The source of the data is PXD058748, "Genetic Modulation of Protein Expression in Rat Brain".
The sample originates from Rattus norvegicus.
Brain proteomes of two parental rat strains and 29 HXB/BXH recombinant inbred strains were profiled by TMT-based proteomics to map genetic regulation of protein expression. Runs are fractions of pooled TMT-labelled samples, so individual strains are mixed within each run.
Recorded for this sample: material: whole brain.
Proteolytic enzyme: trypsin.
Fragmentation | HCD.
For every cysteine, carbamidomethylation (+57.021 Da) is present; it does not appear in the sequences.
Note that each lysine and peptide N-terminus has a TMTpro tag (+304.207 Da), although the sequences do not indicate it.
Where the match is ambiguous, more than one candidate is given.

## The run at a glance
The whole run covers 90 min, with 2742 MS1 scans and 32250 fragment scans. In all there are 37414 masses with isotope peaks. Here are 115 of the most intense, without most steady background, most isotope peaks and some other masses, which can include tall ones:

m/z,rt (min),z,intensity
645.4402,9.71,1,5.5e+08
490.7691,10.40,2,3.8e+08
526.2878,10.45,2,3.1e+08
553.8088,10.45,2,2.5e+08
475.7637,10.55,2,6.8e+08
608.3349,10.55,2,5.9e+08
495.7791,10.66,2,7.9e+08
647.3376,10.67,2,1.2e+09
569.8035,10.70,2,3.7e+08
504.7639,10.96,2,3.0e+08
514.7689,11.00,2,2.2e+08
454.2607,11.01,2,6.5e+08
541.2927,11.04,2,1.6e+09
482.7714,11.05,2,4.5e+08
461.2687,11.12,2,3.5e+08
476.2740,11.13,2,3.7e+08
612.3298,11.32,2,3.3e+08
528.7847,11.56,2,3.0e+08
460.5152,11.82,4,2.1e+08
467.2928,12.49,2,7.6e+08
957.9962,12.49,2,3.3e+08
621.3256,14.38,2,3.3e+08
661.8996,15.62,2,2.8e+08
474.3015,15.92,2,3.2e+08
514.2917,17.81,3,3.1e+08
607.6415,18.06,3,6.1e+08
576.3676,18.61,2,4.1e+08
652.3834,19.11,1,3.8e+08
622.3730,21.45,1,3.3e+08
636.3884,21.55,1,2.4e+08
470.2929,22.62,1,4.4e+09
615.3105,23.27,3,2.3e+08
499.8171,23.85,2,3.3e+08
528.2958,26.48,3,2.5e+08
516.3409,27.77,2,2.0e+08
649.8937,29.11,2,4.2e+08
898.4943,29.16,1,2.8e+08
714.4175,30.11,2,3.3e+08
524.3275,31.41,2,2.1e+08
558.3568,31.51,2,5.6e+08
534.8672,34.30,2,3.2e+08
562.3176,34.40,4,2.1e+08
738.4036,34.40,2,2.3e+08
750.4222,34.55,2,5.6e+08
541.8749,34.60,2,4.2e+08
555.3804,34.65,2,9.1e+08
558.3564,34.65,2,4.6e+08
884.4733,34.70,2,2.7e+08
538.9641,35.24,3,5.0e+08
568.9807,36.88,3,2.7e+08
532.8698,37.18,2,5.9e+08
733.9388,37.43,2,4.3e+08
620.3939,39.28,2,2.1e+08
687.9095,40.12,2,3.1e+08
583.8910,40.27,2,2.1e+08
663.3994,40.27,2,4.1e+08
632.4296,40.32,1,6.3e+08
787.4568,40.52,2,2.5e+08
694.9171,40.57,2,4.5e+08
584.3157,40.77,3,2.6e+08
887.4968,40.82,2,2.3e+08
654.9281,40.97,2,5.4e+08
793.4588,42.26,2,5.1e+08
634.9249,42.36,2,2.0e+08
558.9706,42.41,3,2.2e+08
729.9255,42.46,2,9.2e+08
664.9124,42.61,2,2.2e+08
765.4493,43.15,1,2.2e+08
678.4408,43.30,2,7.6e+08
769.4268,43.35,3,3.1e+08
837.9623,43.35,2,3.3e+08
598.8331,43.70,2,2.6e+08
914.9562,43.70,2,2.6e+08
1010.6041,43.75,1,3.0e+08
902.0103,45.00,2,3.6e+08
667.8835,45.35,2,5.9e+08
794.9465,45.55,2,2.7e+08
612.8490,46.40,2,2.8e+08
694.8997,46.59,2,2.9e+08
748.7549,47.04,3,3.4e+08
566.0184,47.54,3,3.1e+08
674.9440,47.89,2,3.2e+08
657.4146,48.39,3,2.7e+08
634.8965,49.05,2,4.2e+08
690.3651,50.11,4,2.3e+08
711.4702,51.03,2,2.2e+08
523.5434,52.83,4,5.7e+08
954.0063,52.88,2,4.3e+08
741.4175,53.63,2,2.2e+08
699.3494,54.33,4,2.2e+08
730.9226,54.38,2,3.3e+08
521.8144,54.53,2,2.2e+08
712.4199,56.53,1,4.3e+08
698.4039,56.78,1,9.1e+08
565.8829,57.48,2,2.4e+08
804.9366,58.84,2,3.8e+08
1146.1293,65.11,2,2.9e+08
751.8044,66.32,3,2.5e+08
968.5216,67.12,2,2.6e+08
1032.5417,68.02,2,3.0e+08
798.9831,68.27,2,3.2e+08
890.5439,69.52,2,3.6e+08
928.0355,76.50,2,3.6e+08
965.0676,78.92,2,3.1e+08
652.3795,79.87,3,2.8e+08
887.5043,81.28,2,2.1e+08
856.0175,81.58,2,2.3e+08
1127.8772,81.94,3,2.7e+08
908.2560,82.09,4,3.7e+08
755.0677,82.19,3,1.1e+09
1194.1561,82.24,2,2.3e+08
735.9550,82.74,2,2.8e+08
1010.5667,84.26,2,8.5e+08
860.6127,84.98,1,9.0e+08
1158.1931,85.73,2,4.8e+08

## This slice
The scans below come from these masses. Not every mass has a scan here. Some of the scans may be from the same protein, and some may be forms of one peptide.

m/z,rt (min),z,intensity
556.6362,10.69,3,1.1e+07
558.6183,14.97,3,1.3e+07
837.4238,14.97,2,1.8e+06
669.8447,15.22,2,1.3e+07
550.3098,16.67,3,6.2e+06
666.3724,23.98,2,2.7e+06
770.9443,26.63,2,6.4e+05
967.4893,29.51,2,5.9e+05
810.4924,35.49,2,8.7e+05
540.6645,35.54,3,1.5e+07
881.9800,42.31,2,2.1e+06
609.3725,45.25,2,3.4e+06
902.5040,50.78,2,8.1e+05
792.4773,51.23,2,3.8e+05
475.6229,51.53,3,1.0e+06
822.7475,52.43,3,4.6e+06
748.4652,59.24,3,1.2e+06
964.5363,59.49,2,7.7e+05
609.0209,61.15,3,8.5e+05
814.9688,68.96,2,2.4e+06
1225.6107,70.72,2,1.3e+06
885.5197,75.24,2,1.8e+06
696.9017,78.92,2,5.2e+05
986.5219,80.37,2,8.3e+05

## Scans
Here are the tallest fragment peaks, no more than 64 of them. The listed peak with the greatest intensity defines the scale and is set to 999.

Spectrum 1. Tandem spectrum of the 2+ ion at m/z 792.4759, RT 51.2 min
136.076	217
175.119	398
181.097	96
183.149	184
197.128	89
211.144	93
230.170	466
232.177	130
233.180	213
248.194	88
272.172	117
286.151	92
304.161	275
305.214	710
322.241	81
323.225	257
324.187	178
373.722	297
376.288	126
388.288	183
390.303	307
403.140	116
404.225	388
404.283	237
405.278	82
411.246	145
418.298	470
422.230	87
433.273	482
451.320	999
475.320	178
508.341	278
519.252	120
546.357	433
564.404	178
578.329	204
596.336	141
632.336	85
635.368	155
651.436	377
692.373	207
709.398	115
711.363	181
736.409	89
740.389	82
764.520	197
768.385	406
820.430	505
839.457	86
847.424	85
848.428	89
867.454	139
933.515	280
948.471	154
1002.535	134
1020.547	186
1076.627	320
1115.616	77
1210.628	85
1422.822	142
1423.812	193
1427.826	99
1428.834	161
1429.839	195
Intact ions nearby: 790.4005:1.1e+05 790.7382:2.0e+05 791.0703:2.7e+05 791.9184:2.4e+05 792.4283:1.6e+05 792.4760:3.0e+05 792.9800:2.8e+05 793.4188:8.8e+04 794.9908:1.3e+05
Proposed peptide: LCNQLSIK (0.99)
Protein: Mitochondrial ribosomal protein L48 (Mrpl48, A0ABK0LPD6)
Peaks accounted for:
- 305.214: whole tag
- 390.303: a1
- 403.140: int(CNQ)
- 418.298: b1
- 451.320: y1
- 564.404: y2
- 578.329: b2
- 651.436: y3
- 692.373: b3
- 764.520: y4
- 820.430: b4
- 933.515: b5
- 1002.535: b6-H2O
- 1020.547: b6
- 1115.616: b7-H2O

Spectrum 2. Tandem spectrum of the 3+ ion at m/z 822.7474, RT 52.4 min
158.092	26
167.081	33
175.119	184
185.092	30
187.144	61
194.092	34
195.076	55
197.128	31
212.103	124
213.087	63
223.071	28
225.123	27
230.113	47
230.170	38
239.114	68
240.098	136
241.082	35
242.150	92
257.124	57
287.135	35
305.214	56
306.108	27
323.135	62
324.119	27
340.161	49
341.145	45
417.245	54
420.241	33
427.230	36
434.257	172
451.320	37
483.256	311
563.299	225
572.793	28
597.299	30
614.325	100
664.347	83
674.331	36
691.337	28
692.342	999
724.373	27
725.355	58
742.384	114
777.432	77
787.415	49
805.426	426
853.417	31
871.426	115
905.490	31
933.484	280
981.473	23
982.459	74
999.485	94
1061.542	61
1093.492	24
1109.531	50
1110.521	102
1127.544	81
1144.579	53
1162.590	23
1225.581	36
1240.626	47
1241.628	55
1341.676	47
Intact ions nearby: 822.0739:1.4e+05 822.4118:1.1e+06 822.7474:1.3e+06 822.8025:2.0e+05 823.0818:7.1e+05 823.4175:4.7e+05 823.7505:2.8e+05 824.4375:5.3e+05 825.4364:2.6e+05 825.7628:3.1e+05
Proposed peptide: EEELQQTLQQEQNM[Oxidation]LER (0.90)
Protein: Plectin (Plec, P30427)
Peaks accounted for:
- 158.092: y1-NH3
- 175.119: y1
- 212.103: int(QT-H2O)
- 230.113: int(QT)
- 242.150: int(LQ)
- 257.124: int(QQ)
- 287.135: y2-NH3
- 305.214: whole tag
- 417.245: y3
- 434.257: b1
- 563.299: b2
- 614.325: y5-CH4SO
- 664.347: a3
- 674.331: b3-H2O
- 692.342: b3
- 742.384: y6-CH4SO
- 777.432: a4
- 787.415: b4-H2O
- 805.426: b4
- 871.426: y7-CH4SO
- 905.490: a5
- 933.484: b5
- 999.485: y8-CH4SO
- 1061.542: b6
- 1127.544: y9-CH4SO
- 1144.579: b7-H2O
- 1162.590: b7
- 1240.626: y10-CH4SO
- 1241.628: y10-CH4SO iso1
- 1341.676: y11-CH4SO

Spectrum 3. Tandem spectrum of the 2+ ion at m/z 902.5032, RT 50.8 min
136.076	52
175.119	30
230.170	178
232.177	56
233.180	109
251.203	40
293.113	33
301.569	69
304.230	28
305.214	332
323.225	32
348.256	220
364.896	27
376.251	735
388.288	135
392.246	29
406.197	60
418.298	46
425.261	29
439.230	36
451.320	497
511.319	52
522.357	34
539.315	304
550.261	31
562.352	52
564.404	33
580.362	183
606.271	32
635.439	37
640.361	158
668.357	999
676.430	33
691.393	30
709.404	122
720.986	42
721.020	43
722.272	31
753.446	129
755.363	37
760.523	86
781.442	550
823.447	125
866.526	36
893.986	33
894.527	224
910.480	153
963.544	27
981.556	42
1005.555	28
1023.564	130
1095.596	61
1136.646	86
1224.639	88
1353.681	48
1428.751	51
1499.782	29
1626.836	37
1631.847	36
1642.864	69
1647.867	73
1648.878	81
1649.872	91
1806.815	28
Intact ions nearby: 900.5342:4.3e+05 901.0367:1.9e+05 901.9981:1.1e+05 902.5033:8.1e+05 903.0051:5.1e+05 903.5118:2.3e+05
Proposed peptide: AYEILSNEEK (0.99)
Protein: DnaJ homolog subfamily C member 16 (Dnajc16, Q5FVM7)
Peaks accounted for:
- 136.076: imm(Y)
- 293.113: int(YE)
- 305.214: whole tag
- 348.256: a1
- 376.251: b1
- 406.197: int(YEI)
- 451.320: y1
- 511.319: a2
- 539.315: b2
- 562.352: y2-H2O
- 580.362: y2
- 640.361: a3
- 668.357: b3
- 691.393: y3-H2O
- 709.404: y3
- 753.446: a4
- 781.442: b4
- 823.447: y4
- 866.526: a5
- 893.986: parent-NH3++
- 894.527: b5
- 910.480: y5
- 963.544: b6-H2O
- 981.556: b6
- 1005.555: y6-H2O
- 1023.564: y6
- 1095.596: b7
- 1136.646: y7
- 1224.639: b8
- 1353.681: b9
- 1428.751: y9

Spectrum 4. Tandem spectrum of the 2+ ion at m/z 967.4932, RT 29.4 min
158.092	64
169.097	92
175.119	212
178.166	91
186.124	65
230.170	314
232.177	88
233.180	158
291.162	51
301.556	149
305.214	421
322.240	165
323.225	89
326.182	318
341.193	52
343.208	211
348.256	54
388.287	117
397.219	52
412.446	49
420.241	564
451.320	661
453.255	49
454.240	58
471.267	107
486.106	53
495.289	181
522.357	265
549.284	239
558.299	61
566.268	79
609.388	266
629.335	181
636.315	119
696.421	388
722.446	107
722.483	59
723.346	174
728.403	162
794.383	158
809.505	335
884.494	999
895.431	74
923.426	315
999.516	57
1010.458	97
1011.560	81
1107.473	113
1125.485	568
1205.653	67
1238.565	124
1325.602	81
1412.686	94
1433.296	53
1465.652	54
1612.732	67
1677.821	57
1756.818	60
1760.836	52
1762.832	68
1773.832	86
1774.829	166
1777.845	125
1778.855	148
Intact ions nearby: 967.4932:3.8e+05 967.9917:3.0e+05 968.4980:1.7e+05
Proposed peptide: DESSAESDISSAK (0.99)
Protein: Unc-79 homolog, NALCN channel complex subunit (Unc79, A0A8I5ZNV0)
Peaks accounted for:
- 305.214: whole tag
- 420.241: b1
- 451.320: y1
- 522.357: y2
- 549.284: b2
- 609.388: y3
- 636.315: b3
- 696.421: y4
- 723.346: b4
- 794.383: b5
- 809.505: y5
- 895.431: a6
- 923.426: b6
- 1010.458: b7
- 1011.560: y7
- 1107.473: b8-H2O
- 1125.485: b8
- 1238.565: b9
- 1325.602: b10
- 1465.652: b12-H2O

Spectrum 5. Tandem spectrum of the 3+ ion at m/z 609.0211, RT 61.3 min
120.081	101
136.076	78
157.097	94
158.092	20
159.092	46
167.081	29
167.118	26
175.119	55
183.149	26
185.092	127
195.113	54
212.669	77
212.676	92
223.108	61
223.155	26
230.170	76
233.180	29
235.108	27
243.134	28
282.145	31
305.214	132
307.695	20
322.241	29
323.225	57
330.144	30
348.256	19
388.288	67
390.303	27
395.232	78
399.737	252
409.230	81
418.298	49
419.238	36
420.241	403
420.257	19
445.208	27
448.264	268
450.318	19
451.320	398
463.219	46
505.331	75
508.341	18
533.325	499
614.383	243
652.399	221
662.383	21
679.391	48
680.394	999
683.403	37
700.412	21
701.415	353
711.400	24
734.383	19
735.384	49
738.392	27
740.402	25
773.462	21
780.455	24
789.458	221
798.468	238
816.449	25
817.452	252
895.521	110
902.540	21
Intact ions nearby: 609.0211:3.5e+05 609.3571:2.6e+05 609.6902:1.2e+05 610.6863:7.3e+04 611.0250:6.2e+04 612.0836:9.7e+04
Proposed peptide: DLFHIPPSYK (0.99)
Protein: Apoptosis inhibitor 5 (Api5, B1WC49)
Peaks accounted for:
- 120.081: imm(F)
- 136.076: imm(Y)
- 157.097: int(PS-CO)
- 167.081: int(PS-H2O)
- 167.118: int(PP-CO)
- 185.092: int(PS)
- 195.113: int(PP)
- 282.145: int(PPS)
- 305.214: whole tag
- 307.695: y2++
- 395.232: int(IPPS)
- 399.737: y4++
- 409.230: b4++
- 420.241: b1
- 445.208: int(PPSY)
- 448.264: y5++
- 451.320: y1
- 505.331: a2
- 533.325: b2
- 614.383: y2
- 652.399: a3
- 662.383: b3-H2O
- 680.394: b3
- 683.403: y3-H2O
- 701.415: y3
- 780.455: y4-H2O
- 789.458: a4
- 798.468: y4
- 817.452: b4
- 895.521: y5

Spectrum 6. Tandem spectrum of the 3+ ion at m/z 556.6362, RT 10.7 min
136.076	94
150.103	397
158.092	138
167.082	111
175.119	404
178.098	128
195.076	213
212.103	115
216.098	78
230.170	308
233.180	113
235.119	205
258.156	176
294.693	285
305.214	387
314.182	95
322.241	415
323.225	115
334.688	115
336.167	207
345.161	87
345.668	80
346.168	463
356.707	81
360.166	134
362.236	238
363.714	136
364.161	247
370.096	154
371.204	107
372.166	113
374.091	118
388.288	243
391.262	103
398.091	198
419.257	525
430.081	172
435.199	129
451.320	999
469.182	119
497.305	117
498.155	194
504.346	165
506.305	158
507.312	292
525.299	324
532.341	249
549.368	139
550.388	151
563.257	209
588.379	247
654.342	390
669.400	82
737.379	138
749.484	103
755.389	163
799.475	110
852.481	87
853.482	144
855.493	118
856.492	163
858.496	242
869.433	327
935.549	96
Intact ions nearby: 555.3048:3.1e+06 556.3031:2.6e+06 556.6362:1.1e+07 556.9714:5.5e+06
Proposed peptide: GYETNPNHK (0.99)
Protein: SAFB-like transcription modulator (Sltm, A0A0G2K904)
Peaks accounted for:
- 136.076: imm(Y)
- 294.693: y2++
- 305.214: whole tag
- 362.236: b1
- 451.320: y1
- 497.305: a2
- 525.299: b2
- 588.379: y2
- 654.342: b3
- 737.379: b4-H2O
- 755.389: b4
- 799.475: y4
- 869.433: b5

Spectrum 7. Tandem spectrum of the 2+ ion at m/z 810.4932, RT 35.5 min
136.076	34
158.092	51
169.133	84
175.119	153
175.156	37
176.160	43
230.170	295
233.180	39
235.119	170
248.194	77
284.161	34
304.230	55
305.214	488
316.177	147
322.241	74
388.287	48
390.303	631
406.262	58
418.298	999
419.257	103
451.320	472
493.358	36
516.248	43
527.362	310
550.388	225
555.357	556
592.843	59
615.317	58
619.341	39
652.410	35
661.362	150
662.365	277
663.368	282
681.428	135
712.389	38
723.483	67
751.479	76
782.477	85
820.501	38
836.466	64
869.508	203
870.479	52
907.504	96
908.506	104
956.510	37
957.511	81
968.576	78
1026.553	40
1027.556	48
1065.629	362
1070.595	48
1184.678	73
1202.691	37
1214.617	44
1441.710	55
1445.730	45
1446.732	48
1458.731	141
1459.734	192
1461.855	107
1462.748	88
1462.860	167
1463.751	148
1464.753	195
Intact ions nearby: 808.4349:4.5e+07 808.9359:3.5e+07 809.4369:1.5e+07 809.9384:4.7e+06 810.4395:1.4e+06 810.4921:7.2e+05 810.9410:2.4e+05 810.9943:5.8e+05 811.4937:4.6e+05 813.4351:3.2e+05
Proposed peptide: IHPVSTMVK (0.99)
Protein: L-lactate dehydrogenase B chain (Ldhb, P42123)
Peaks accounted for:
- 235.119: int(HP)
- 284.161: int(PVS)
- 305.214: whole tag
- 390.303: a1
- 418.298: b1
- 451.320: y1
- 516.248: int(PVSTM)
- 527.362: a2
- 550.388: y2
- 555.357: b2
- 592.843: y8-H2O++
- 615.317: int(PVSTMV)
- 652.410: b3
- 681.428: y3
- 723.483: a4
- 751.479: b4
- 782.477: y4
- 820.501: b5-H2O
- 869.508: y5
- 968.576: y6
- 1065.629: y7
- 1070.595: b7
- 1184.678: y8-H2O
- 1202.691: y8

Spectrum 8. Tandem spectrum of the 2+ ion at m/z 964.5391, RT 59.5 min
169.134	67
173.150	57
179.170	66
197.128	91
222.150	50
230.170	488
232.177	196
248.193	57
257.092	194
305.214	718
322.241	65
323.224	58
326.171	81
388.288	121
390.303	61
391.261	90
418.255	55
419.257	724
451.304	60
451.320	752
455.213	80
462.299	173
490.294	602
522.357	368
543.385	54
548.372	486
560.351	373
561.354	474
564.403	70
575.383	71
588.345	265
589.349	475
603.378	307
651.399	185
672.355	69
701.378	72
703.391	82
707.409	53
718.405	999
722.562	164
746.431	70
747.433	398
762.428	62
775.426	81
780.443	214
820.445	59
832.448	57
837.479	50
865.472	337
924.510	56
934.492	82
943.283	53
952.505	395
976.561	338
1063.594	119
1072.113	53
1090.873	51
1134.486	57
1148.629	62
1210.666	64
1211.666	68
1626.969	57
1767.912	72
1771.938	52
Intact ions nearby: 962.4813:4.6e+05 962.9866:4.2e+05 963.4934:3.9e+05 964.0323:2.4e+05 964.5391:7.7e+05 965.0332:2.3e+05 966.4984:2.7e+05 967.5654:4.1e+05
Proposed peptide: NALDFSPVEEAK (0.99)
Protein: Ryanodine receptor 3 (Ryr3, A0ABK0LPH6)
Peaks accounted for:
- 169.134: int(PV-CO)
- 197.128: int(PV)
- 305.214: whole tag
- 326.171: int(PVE)
- 391.261: a1
- 419.257: b1
- 451.320: y1
- 455.213: int(PVEE)
- 462.299: a2
- 490.294: b2
- 522.357: y2
- 575.383: a3
- 603.378: b3
- 651.399: y3
- 701.378: b4-NH3
- 718.405: b4
- 762.428: y4-H2O
- 780.443: y4
- 837.479: a5
- 865.472: b5
- 924.510: a6
- 934.492: b6-H2O
- 952.505: b6
- 976.561: y6
- 1063.594: y7
- 1148.629: b8
- 1210.666: y8
- 1211.666: y8 iso1

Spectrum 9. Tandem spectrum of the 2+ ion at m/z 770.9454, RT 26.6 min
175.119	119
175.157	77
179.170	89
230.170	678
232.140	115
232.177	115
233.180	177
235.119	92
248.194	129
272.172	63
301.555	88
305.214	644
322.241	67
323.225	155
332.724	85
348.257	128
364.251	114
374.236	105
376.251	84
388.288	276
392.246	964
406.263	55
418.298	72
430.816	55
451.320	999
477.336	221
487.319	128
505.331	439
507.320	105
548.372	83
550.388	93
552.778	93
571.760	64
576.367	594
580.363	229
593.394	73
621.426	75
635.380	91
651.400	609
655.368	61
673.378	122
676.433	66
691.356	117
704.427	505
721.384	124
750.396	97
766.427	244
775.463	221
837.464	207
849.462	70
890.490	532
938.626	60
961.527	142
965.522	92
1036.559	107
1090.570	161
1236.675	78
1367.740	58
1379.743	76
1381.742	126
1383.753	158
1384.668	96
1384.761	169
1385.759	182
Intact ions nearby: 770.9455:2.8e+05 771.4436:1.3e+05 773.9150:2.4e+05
Proposed peptide: SLAQADAEK (0.99)
Protein: Plectin (Plec, P30427)
Peaks accounted for:
- 305.214: whole tag
- 364.251: a1
- 392.246: b1
- 451.320: y1
- 477.336: a2
- 487.319: b2-H2O
- 505.331: b2
- 548.372: a3
- 576.367: b3
- 580.363: y2
- 651.400: y3
- 676.433: a4
- 704.427: b4
- 766.427: y4
- 775.463: b5
- 837.464: y5
- 890.490: b6
- 961.527: b7
- 965.522: y6
- 1036.559: y7
- 1090.570: b8

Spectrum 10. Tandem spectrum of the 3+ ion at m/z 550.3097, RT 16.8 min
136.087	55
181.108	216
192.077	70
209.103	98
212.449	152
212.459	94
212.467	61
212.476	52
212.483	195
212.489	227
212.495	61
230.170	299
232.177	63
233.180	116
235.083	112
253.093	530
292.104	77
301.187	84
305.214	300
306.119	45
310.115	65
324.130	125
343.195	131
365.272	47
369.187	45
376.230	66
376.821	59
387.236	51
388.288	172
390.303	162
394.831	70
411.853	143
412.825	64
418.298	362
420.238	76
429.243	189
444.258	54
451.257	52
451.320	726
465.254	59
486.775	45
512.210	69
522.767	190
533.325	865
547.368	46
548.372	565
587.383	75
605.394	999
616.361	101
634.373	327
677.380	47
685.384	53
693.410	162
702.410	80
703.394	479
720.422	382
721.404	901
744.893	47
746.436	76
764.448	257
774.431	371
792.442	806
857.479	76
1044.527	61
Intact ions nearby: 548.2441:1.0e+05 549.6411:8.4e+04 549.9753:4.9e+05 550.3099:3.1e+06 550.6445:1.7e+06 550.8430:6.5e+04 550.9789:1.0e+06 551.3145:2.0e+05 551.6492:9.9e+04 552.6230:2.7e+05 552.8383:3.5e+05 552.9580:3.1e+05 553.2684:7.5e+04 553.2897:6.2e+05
Proposed peptide: LDTSAHDGPK (0.99)
Protein: WD repeat domain 47 (Wdr47, G3V9M3)
Peaks accounted for:
- 181.108: int(AH-CO)
- 209.103: int(AH)
- 253.093: int(HD)
- 305.214: whole tag
- 310.115: int(HDG)
- 324.130: int(AHD)
- 390.303: a1
- 418.298: b1
- 420.238: y5-H2O++
- 429.243: y5++
- 451.320: y1
- 465.254: b6++
- 522.767: b7++
- 533.325: b2
- 548.372: y2
- 587.383: y3-H2O
- 605.394: y3
- 616.361: b3-H2O
- 634.373: b3
- 693.410: a4
- 702.410: y4-H2O
- 703.394: b4-H2O
- 720.422: y4
- 721.404: b4
- 764.448: a5
- 774.431: b5-H2O
- 792.442: b5
- 857.479: y5
- 1044.527: b7

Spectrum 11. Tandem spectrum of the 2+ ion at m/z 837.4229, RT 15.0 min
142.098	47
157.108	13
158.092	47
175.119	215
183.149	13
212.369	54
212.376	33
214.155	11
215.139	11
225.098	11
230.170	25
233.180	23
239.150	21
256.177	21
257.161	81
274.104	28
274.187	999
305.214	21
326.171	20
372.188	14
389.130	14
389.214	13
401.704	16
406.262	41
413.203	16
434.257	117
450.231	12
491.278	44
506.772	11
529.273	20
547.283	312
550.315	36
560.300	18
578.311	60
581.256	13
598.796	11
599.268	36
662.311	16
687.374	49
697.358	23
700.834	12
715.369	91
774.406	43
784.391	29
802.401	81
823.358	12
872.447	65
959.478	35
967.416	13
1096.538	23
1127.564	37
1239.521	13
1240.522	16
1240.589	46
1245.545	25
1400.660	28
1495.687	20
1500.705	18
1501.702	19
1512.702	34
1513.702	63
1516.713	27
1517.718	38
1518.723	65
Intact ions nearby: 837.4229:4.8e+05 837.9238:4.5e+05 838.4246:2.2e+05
Proposed peptide: EGSHSPLDSADVR (0.99)
Protein: G-protein-signaling modulator 1 (Gpsm1, Q9R080)
Peaks accounted for:
- 157.108: y1-H2O
- 158.092: y1-NH3
- 175.119: y1
- 225.098: int(SH)
- 256.177: y2-H2O
- 257.161: y2-NH3
- 274.104: int(DSA)
- 274.187: y2
- 305.214: whole tag
- 326.171: int(PLD)
- 372.188: y3-NH3
- 389.130: int(DSAD)
- 389.214: y3
- 406.262: a1
- 413.203: int(SPLD)
- 434.257: b1
- 450.231: b6++
- 491.278: b2
- 506.772: b7++
- 529.273: y5-H2O
- 547.283: y5
- 550.315: a3
- 560.300: b3-H2O
- 578.311: b3
- 598.796: b9-H2O++
- 599.268: int(PLDSAD)
- 662.311: y6
- 687.374: a4
- 697.358: b4-H2O
- 700.834: b11++
- 715.369: b4
- 774.406: a5
- 784.391: b5-H2O
- 802.401: b5
- 872.447: y8
- 959.478: y9
- 1096.538: y10
- 1127.564: b8
- 1240.589: y12
- 1400.660: b11

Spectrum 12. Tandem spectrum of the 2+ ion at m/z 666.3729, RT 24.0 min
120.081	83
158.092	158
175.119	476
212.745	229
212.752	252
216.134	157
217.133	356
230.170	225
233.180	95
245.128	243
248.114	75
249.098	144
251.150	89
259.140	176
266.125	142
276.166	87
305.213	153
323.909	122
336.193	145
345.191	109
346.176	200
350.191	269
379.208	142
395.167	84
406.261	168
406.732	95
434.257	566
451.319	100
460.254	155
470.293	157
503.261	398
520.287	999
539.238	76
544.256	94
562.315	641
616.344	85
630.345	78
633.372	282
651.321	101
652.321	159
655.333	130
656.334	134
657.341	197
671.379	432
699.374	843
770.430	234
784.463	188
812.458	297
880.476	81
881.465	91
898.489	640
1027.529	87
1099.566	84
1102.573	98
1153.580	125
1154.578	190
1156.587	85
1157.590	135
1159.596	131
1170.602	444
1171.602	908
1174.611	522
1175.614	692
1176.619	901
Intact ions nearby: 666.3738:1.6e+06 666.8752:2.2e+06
Proposed peptide: EQHLPFTR (0.99)
Protein: Ankyrin-3 (Ank3, O70511)
Peaks accounted for:
- 120.081: imm(F)
- 158.092: y1-NH3
- 175.119: y1
- 217.133: int(PF-CO)
- 245.128: int(PF)
- 251.150: int(HL)
- 259.140: y2-NH3
- 266.125: int(QH)
- 276.166: y2
- 305.213: whole tag
- 346.176: int(PFT)
- 379.208: int(QHL)
- 406.261: a1
- 406.732: b4++
- 434.257: b1
- 503.261: y4-NH3
- 520.287: y4
- 562.315: b2
- 616.344: y5-NH3
- 633.372: y5
- 671.379: a3
- 699.374: b3
- 770.430: y6
- 784.463: a4
- 812.458: b4
- 880.476: y7-H2O
- 881.465: y7-NH3
- 898.489: y7

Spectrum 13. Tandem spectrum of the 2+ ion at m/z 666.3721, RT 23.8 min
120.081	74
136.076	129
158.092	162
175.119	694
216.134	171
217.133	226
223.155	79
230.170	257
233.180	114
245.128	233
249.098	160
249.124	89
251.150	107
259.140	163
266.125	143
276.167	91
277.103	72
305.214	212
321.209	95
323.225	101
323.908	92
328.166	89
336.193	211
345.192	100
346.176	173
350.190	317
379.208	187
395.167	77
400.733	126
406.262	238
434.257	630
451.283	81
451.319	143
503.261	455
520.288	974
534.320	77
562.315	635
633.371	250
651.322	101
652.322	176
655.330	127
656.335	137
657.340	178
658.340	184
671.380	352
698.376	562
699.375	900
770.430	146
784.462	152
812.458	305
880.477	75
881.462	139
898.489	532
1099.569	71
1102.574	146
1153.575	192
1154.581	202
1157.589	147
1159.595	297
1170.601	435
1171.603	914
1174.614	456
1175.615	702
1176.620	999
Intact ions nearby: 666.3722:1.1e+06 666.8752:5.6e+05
Same precursor as scan 12 and at about the same time. The peaks in common include that scan's b3, b4, y1, y2, y4, y5, y6 and y7.
Proposed peptide: EQHLPFTR (0.99)
Protein: Ankyrin-3 (Ank3, O70511)
Peaks accounted for:
- 120.081: imm(F)
- 158.092: y1-NH3
- 175.119: y1
- 217.133: int(PF-CO)
- 223.155: int(HL-CO)
- 245.128: int(PF)
- 249.124: int(FT)
- 251.150: int(HL)
- 259.140: y2-NH3
- 266.125: int(QH)
- 276.167: y2
- 305.214: whole tag
- 328.166: int(PFT-H2O)
- 346.176: int(PFT)
- 379.208: int(QHL)
- 406.262: a1
- 434.257: b1
- 503.261: y4-NH3
- 520.288: y4
- 534.320: a2
- 562.315: b2
- 633.371: y5
- 671.380: a3
- 699.375: b3
- 770.430: y6
- 784.462: a4
- 812.458: b4
- 880.477: y7-H2O
- 881.462: y7-NH3
- 898.489: y7

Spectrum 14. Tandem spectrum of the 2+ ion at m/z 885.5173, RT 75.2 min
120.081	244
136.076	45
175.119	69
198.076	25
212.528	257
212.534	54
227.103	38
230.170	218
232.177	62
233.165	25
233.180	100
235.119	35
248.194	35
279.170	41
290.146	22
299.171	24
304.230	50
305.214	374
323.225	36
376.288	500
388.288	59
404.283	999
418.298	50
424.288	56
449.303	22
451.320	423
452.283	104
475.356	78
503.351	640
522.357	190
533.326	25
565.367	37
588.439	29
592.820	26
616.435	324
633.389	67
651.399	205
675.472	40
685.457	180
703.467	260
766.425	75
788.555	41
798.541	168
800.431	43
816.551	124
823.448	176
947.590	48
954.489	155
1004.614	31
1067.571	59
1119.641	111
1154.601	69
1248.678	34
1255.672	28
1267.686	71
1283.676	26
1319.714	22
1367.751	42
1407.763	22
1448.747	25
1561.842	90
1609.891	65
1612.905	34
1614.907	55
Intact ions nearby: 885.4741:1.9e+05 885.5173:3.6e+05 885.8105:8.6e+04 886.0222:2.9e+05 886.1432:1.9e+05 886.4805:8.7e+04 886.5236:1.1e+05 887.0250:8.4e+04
Proposed peptide: VVLSLMGDEAK (0.99)
Protein: A-kinase anchor protein 1, mitochondrial (Akap1, O88884)
Peaks accounted for:
- 305.214: whole tag
- 376.288: a1
- 404.283: b1
- 451.320: y1
- 475.356: a2
- 503.351: b2
- 522.357: y2
- 588.439: a3
- 616.435: b3
- 633.389: y3-H2O
- 651.399: y3
- 675.472: a4
- 685.457: b4-H2O
- 703.467: b4
- 766.425: y4
- 788.555: a5
- 798.541: b5-H2O
- 816.551: b5
- 823.448: y5
- 947.590: b6
- 954.489: y6
- 1004.614: b7
- 1067.571: y7
- 1119.641: b8
- 1154.601: y8
- 1248.678: b9
- 1267.686: y9
- 1319.714: b10

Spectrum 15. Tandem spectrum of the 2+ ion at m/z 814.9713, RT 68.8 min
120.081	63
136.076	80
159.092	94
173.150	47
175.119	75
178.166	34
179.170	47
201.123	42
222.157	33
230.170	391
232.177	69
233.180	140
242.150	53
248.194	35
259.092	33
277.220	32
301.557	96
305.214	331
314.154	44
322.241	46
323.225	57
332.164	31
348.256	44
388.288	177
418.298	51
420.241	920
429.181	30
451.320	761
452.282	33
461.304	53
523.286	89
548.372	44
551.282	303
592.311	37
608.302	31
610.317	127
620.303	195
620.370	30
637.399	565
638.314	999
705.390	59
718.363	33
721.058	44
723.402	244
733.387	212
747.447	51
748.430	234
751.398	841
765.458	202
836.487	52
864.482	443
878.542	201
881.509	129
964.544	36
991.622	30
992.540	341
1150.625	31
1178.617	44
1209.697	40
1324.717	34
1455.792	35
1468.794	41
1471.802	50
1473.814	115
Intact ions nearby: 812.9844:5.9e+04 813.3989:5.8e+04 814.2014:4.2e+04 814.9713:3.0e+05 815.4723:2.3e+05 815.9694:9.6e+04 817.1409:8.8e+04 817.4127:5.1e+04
Proposed peptide: DMSIIQWK (0.99)
Protein: Echinoderm microtubule-associated protein-like 4 (Eml4, A0A0G2K2Z0)
Peaks accounted for:
- 159.092: imm(W)
- 201.123: int(SI)
- 242.150: int(IQ)
- 305.214: whole tag
- 314.154: int(MSI-H2O)
- 332.164: int(MSI)
- 420.241: b1
- 451.320: y1
- 523.286: a2
- 551.282: b2
- 610.317: a3
- 620.303: b3-H2O
- 620.370: y2-NH3
- 637.399: y2
- 638.314: b3
- 723.402: a4
- 733.387: b4-H2O
- 747.447: y3-H2O
- 748.430: y3-NH3
- 751.398: b4
- 765.458: y3
- 836.487: a5
- 864.482: b5
- 878.542: y4
- 964.544: a6
- 991.622: y5
- 992.540: b6
- 1150.625: a7
- 1178.617: b7
- 1209.697: y7

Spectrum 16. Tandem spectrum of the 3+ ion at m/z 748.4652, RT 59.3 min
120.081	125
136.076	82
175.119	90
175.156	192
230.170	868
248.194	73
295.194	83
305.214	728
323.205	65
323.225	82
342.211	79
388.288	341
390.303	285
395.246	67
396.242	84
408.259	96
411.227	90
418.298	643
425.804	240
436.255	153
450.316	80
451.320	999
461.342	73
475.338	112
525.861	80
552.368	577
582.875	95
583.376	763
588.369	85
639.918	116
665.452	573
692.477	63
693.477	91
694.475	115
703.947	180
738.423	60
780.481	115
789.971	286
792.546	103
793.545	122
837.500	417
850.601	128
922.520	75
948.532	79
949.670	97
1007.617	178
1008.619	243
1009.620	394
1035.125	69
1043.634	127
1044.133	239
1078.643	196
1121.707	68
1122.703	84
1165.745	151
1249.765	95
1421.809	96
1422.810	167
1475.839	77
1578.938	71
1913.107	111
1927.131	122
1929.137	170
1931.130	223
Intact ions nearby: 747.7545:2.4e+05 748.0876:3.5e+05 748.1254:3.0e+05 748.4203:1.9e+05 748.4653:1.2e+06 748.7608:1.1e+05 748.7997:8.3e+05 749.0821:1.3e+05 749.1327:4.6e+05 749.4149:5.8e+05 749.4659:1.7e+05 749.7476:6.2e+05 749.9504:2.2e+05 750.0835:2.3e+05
Proposed peptide: IKVTDLQGDLTK (0.99)
Protein: WD repeat domain 47 (Wdr47, G3V9M3)
Peaks accounted for:
- 305.214: whole tag
- 390.303: a1
- 418.298: b1
- 425.804: b2++
- 451.320: y1
- 475.338: b3++
- 525.861: b4++
- 552.368: y2
- 583.376: b5++
- 639.918: b6++
- 665.452: y3
- 703.947: b7++
- 780.481: y4
- 789.971: b9++
- 837.500: y5
- 850.601: b2
- 948.532: y6-NH3
- 949.670: b3
- 1078.643: y7
- 1165.745: b5
- 1578.938: b9

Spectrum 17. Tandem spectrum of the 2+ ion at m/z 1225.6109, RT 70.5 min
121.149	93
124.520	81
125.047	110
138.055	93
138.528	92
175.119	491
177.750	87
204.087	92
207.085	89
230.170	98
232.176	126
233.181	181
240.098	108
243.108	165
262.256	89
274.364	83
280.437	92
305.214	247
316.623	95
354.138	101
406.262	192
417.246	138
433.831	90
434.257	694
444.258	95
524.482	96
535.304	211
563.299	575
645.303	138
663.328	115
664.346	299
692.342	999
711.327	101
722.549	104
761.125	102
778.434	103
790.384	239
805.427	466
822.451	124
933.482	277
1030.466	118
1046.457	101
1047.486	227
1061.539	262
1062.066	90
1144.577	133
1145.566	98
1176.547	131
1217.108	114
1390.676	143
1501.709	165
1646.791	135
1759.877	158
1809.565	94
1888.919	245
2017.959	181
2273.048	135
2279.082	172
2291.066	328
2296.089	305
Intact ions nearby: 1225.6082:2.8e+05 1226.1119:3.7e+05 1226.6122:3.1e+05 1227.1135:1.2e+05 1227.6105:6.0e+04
Relative to scan 2, this peptide measures about 16.01 Da lighter. Recurring here: scan 2's b1, b2, b3, b4, b5, b6, y1 and y3.
Proposed peptide: EEELQQTLQQEQNMLER (0.99)
Protein: Plectin (Plec, P30427)
Peaks accounted for:
- 175.119: y1
- 243.108: int(QN)
- 305.214: whole tag
- 406.262: a1
- 417.246: y3
- 434.257: b1
- 535.304: a2
- 563.299: b2
- 645.303: y5-NH3
- 664.346: a3
- 692.342: b3
- 790.384: y6
- 805.427: b4
- 933.482: b5
- 1030.466: y8-NH3
- 1047.486: y8
- 1061.539: b6
- 1144.577: b7-H2O
- 1145.566: b7-NH3
- 1217.108: parent-NH3++

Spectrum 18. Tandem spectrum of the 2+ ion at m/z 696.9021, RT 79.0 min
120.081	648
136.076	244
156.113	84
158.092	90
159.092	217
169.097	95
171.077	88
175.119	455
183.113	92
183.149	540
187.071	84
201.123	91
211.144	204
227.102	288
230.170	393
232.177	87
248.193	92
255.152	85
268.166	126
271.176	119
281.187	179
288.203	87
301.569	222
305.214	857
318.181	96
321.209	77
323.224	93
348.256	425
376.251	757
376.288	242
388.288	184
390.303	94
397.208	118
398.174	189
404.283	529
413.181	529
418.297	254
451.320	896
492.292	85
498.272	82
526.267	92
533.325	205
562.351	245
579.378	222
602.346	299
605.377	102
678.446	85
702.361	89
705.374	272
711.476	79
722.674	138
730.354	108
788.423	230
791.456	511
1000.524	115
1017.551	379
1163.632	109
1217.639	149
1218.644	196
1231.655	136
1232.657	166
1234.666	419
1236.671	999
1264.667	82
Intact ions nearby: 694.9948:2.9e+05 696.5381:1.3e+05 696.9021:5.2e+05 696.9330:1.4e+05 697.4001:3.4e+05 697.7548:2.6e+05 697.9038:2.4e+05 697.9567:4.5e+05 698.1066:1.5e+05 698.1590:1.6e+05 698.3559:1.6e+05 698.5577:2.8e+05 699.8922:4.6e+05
Proposed peptide: APEWLGFIR (0.99)
Protein: RCG21092 (rCG_21092, A6KDI1)
Peaks accounted for:
- 120.081: imm(F)
- 158.092: y1-NH3
- 159.092: imm(W)
- 175.119: y1
- 271.176: y2-NH3
- 288.203: y2
- 305.214: whole tag
- 318.181: int(LGF)
- 348.256: a1
- 376.251: b1
- 413.181: int(PEW)
- 492.292: y4
- 526.267: int(PEWL)
- 602.346: b3
- 605.377: y5
- 730.354: int(PEWLGF)
- 788.423: b4
- 791.456: y6
- 1000.524: y8-NH3
- 1017.551: y8

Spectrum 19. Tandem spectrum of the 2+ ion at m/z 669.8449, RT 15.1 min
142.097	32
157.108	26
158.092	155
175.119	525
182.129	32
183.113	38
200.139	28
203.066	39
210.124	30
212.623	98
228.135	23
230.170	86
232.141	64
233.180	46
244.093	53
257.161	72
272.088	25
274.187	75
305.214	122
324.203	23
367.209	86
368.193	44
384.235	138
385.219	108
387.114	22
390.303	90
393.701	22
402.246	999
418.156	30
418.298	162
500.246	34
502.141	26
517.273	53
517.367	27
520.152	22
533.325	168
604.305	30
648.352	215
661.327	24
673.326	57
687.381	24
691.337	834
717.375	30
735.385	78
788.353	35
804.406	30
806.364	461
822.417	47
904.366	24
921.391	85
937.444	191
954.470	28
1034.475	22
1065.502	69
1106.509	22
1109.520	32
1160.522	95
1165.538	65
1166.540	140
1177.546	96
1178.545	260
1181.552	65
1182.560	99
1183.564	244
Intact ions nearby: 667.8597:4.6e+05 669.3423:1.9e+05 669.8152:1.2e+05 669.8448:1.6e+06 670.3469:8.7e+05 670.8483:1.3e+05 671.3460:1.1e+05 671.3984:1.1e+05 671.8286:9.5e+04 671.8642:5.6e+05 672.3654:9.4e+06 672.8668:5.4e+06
Proposed peptide: LDDSSDQVR (0.99)
Protein: Ankyrin-3 (Ank3, O70511)
Peaks accounted for:
- 157.108: y1-H2O
- 158.092: y1-NH3
- 175.119: y1
- 200.139: int(QV-CO)
- 203.066: int(DS)
- 228.135: int(QV)
- 244.093: int(DQ)
- 257.161: y2-NH3
- 274.187: y2
- 305.214: whole tag
- 384.235: y3-H2O
- 385.219: y3-NH3
- 390.303: a1
- 402.246: y3
- 418.156: int(SSDQ)
- 418.298: b1
- 500.246: y4-NH3
- 517.273: y4
- 533.325: b2
- 604.305: y5
- 648.352: b3
- 661.327: parent-NH3++
- 673.326: y6-H2O
- 691.337: y6
- 717.375: b4-H2O
- 735.385: b4
- 788.353: y7-H2O
- 804.406: b5-H2O
- 806.364: y7
- 822.417: b5
- 904.366: y8-NH3
- 921.391: y8
- 937.444: b6
- 1065.502: b7

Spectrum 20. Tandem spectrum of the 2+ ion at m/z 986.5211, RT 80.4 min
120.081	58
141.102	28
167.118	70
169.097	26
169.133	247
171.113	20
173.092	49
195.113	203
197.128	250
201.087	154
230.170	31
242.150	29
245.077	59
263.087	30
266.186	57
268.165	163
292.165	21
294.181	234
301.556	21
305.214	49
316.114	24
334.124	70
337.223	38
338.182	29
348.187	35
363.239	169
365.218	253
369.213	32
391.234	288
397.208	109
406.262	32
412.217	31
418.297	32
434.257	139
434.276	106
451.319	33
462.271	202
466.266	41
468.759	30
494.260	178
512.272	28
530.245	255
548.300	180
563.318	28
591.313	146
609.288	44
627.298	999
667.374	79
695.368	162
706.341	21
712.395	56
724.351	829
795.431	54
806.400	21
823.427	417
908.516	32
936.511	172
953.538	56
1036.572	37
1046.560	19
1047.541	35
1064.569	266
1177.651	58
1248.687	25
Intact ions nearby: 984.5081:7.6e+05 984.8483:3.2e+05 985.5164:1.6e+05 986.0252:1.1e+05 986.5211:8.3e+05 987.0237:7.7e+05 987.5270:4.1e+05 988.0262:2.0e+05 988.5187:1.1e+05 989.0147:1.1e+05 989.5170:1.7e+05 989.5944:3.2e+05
Proposed peptide: ENFQLQLAPPPVAED (0.99)
Protein: VPS8 subunit of CORVET complex (Vps8, A0A8I5XWN5)
Peaks accounted for:
- 120.081: imm(F)
- 141.102: int(AP-CO)
- 167.118: int(PP-CO)
- 169.097: int(AP)
- 169.133: int(PV-CO)
- 171.113: int(VA)
- 173.092: int(AE-CO)
- 195.113: int(PP)
- 197.128: int(PV)
- 201.087: int(AE)
- 242.150: int(QL)
- 245.077: y2-H2O
- 263.087: y2
- 268.165: int(PVA)
- 292.165: int(PPP)
- 294.181: int(PPV)
- 305.214: whole tag
- 316.114: y3-H2O
- 334.124: y3
- 365.218: int(PPVA)
- 391.234: int(PPPV)
- 397.208: int(PVAE)
- 406.262: a1
- 434.257: b1
- 462.271: int(PPPVA)
- 494.260: int(PPVAE)
- 530.245: y5
- 548.300: b2
- 591.313: int(PPPVAE)
- 609.288: y6-H2O
- 627.298: y6
- 667.374: a3
- 695.368: b3
- 706.341: y7-H2O
- 724.351: y7
- 795.431: a4
- 806.400: b4-NH3
- 823.427: b4
- 908.516: a5
- 936.511: b5
- 1036.572: a6
- 1046.560: b6-H2O
- 1047.541: b6-NH3
- 1064.569: b6
- 1177.651: b7
- 1248.687: b8

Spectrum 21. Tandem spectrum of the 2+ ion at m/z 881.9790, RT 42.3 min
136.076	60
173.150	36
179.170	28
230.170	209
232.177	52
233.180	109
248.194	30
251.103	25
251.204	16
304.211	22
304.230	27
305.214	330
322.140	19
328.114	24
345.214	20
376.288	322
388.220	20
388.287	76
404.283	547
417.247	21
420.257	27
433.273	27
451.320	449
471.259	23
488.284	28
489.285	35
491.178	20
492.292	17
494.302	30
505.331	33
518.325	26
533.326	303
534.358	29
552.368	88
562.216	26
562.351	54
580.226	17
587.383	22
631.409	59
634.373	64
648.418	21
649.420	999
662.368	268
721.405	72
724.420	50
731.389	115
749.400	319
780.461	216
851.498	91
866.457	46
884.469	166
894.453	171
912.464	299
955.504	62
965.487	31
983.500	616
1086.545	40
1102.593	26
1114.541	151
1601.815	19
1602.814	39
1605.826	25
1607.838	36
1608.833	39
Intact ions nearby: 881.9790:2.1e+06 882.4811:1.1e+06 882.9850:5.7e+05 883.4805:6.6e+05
Proposed peptide: VEESYAMPTK (0.99)
Protein: Mitochondrial ribosomal protein L48 (Mrpl48, A0ABK0LPD6)
Peaks accounted for:
- 136.076: imm(Y)
- 251.103: int(SY)
- 305.214: whole tag
- 322.140: int(SYA)
- 376.288: a1
- 404.283: b1
- 417.247: y5-H2O++
- 451.320: y1
- 505.331: a2
- 533.326: b2
- 534.358: y2-H2O
- 552.368: y2
- 631.409: y3-H2O
- 634.373: a3
- 649.420: y3
- 662.368: b3
- 721.405: a4
- 731.389: b4-H2O
- 749.400: b4
- 780.461: y4
- 851.498: y5
- 884.469: a5
- 894.453: b5-H2O
- 912.464: b5
- 955.504: a6
- 965.487: b6-H2O
- 983.500: b6
- 1086.545: a7
- 1114.541: b7

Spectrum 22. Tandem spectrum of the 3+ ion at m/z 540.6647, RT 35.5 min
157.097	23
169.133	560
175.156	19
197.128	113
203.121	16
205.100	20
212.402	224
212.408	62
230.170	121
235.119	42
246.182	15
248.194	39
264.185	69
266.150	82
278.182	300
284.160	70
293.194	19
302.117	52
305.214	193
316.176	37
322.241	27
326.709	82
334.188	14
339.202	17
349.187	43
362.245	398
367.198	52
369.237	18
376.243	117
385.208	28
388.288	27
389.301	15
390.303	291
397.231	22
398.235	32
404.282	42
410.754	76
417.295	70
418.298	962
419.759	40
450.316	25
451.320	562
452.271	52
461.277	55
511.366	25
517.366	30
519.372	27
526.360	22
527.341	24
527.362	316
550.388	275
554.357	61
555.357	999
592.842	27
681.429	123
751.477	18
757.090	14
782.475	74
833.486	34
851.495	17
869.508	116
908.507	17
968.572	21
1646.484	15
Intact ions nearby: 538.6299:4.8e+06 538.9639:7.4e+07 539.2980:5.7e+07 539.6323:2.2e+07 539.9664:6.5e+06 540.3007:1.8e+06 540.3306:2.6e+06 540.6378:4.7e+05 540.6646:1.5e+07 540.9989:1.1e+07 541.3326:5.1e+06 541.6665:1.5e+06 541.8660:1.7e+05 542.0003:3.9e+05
Same neutral mass as scan 7, in a different charge state and at about the same time. Shared peaks include scan 7's b2, b4, y1, y2, y3, y4, y5 and y6.
Proposed peptide: IHPVSTMVK (0.99)
Protein: L-lactate dehydrogenase B chain (Ldhb, P42123)
Peaks accounted for:
- 169.133: int(PV-CO)
- 197.128: int(PV)
- 235.119: int(HP)
- 266.150: int(PVS-H2O)
- 278.182: b2++
- 284.160: int(PVS)
- 305.214: whole tag
- 326.709: b3++
- 334.188: int(HPV)
- 376.243: b4++
- 385.208: int(PVST)
- 390.303: a1
- 410.754: b5-H2O++
- 418.298: b1
- 419.759: b5++
- 451.320: y1
- 461.277: b6-H2O++
- 527.362: a2
- 550.388: y2
- 555.357: b2
- 592.842: y8-H2O++
- 681.429: y3
- 751.477: b4
- 782.475: y4
- 851.495: y5-H2O
- 869.508: y5
- 968.572: y6

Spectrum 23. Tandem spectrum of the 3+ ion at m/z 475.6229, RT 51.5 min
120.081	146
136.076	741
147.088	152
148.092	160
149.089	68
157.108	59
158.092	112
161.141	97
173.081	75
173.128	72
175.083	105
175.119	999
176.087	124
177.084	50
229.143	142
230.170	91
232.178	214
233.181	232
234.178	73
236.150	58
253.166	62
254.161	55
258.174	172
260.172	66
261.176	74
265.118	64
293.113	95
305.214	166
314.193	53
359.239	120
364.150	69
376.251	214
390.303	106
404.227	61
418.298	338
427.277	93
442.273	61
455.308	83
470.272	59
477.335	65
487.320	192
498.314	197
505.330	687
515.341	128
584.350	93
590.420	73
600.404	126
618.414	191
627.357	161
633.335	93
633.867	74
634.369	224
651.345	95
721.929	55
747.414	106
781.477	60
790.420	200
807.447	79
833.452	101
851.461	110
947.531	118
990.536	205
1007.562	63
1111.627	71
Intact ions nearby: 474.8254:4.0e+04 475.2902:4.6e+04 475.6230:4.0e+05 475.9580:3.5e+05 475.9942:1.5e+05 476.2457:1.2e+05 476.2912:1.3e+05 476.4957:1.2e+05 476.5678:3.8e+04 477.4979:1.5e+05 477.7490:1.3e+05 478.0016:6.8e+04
Proposed peptide: LSIYEALRR (0.99)
Protein: Plectin (Plec, P30427)
Peaks accounted for:
- 136.076: imm(Y)
- 157.108: y1-H2O
- 158.092: y1-NH3
- 175.119: y1
- 258.174: y4++
- 265.118: int(YE-CO)
- 293.113: int(YE)
- 305.214: whole tag
- 314.193: y2-NH3
- 364.150: int(YEA)
- 390.303: a1
- 404.227: y6++
- 418.298: b1
- 427.277: y3-NH3
- 470.272: int(EALR)
- 477.335: a2
- 487.320: b2-H2O
- 498.314: y4-NH3
- 505.330: b2
- 515.341: y4
- 590.420: a3
- 600.404: b3-H2O
- 618.414: b3
- 627.357: y5-NH3
- 781.477: b4
- 790.420: y6-NH3
- 807.447: y6
- 990.536: y8-NH3
- 1007.562: y8

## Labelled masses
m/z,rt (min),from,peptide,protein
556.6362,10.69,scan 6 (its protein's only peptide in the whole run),GYETNPNHK,Sltm (rests on one peptide)
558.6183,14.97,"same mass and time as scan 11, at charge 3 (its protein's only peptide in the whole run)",EGSHSPLDSADVR,Gpsm1 (rests on one peptide)
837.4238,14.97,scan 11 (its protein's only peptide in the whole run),EGSHSPLDSADVR,Gpsm1 (rests on one peptide)
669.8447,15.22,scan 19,LDDSSDQVR,Ank3
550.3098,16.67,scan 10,LDTSAHDGPK,Wdr47
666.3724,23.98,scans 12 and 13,EQHLPFTR,Ank3
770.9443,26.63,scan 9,SLAQADAEK,Plec
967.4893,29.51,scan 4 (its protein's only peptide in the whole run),DESSAESDISSAK,Unc79 (rests on one peptide)
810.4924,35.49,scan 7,IHPVSTMVK,Ldhb
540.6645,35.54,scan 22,IHPVSTMVK,Ldhb
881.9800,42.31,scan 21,VEESYAMPTK,Mrpl48
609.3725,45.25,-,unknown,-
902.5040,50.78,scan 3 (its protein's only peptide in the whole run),AYEILSNEEK,Dnajc16 (rests on one peptide)
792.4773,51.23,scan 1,LCNQLSIK,Mrpl48
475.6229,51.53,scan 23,LSIYEALRR,Plec
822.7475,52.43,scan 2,EEELQQTLQQEQNM[Oxidation]LER,Plec
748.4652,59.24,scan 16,IKVTDLQGDLTK,Wdr47
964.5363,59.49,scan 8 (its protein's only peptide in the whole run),NALDFSPVEEAK,Ryr3 (rests on one peptide)
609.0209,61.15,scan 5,DLFHIPPSYK,Api5
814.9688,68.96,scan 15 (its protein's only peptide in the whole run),DMSIIQWK,Eml4 (rests on one peptide)
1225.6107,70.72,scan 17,EEELQQTLQQEQNMLER,Plec
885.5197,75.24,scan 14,VVLSLMGDEAK,Akap1
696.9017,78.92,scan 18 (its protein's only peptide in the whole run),APEWLGFIR,RCG21092 (A6KDI1) (rests on one peptide)
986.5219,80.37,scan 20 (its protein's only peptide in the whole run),ENFQLQLAPPPVAED,Vps8 (rests on one peptide)

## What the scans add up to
- Scans 1 and 21: 2 peptides of Mitochondrial ribosomal protein L48 (Mrpl48, A0ABK0LPD6). These scans cover residues 265-282 of its 364 residues.
- Scans 2, 9, 17 and 23: 3 peptides of Plectin (Plec, P30427). These scans cover residues 1796-1804, 2202-2218 and 3178-3186 of its 4687 residues.
- Scans 10 and 16: 2 peptides of WD repeat domain 47 (Wdr47, G3V9M3). These scans cover residues 648-657 and 875-886 of its 928 residues.
- Scans 12, 13 and 19: 2 peptides of Ankyrin-3 (Ank3, O70511). These scans cover residues 954-961 and 2472-2480 of its 2622 residues.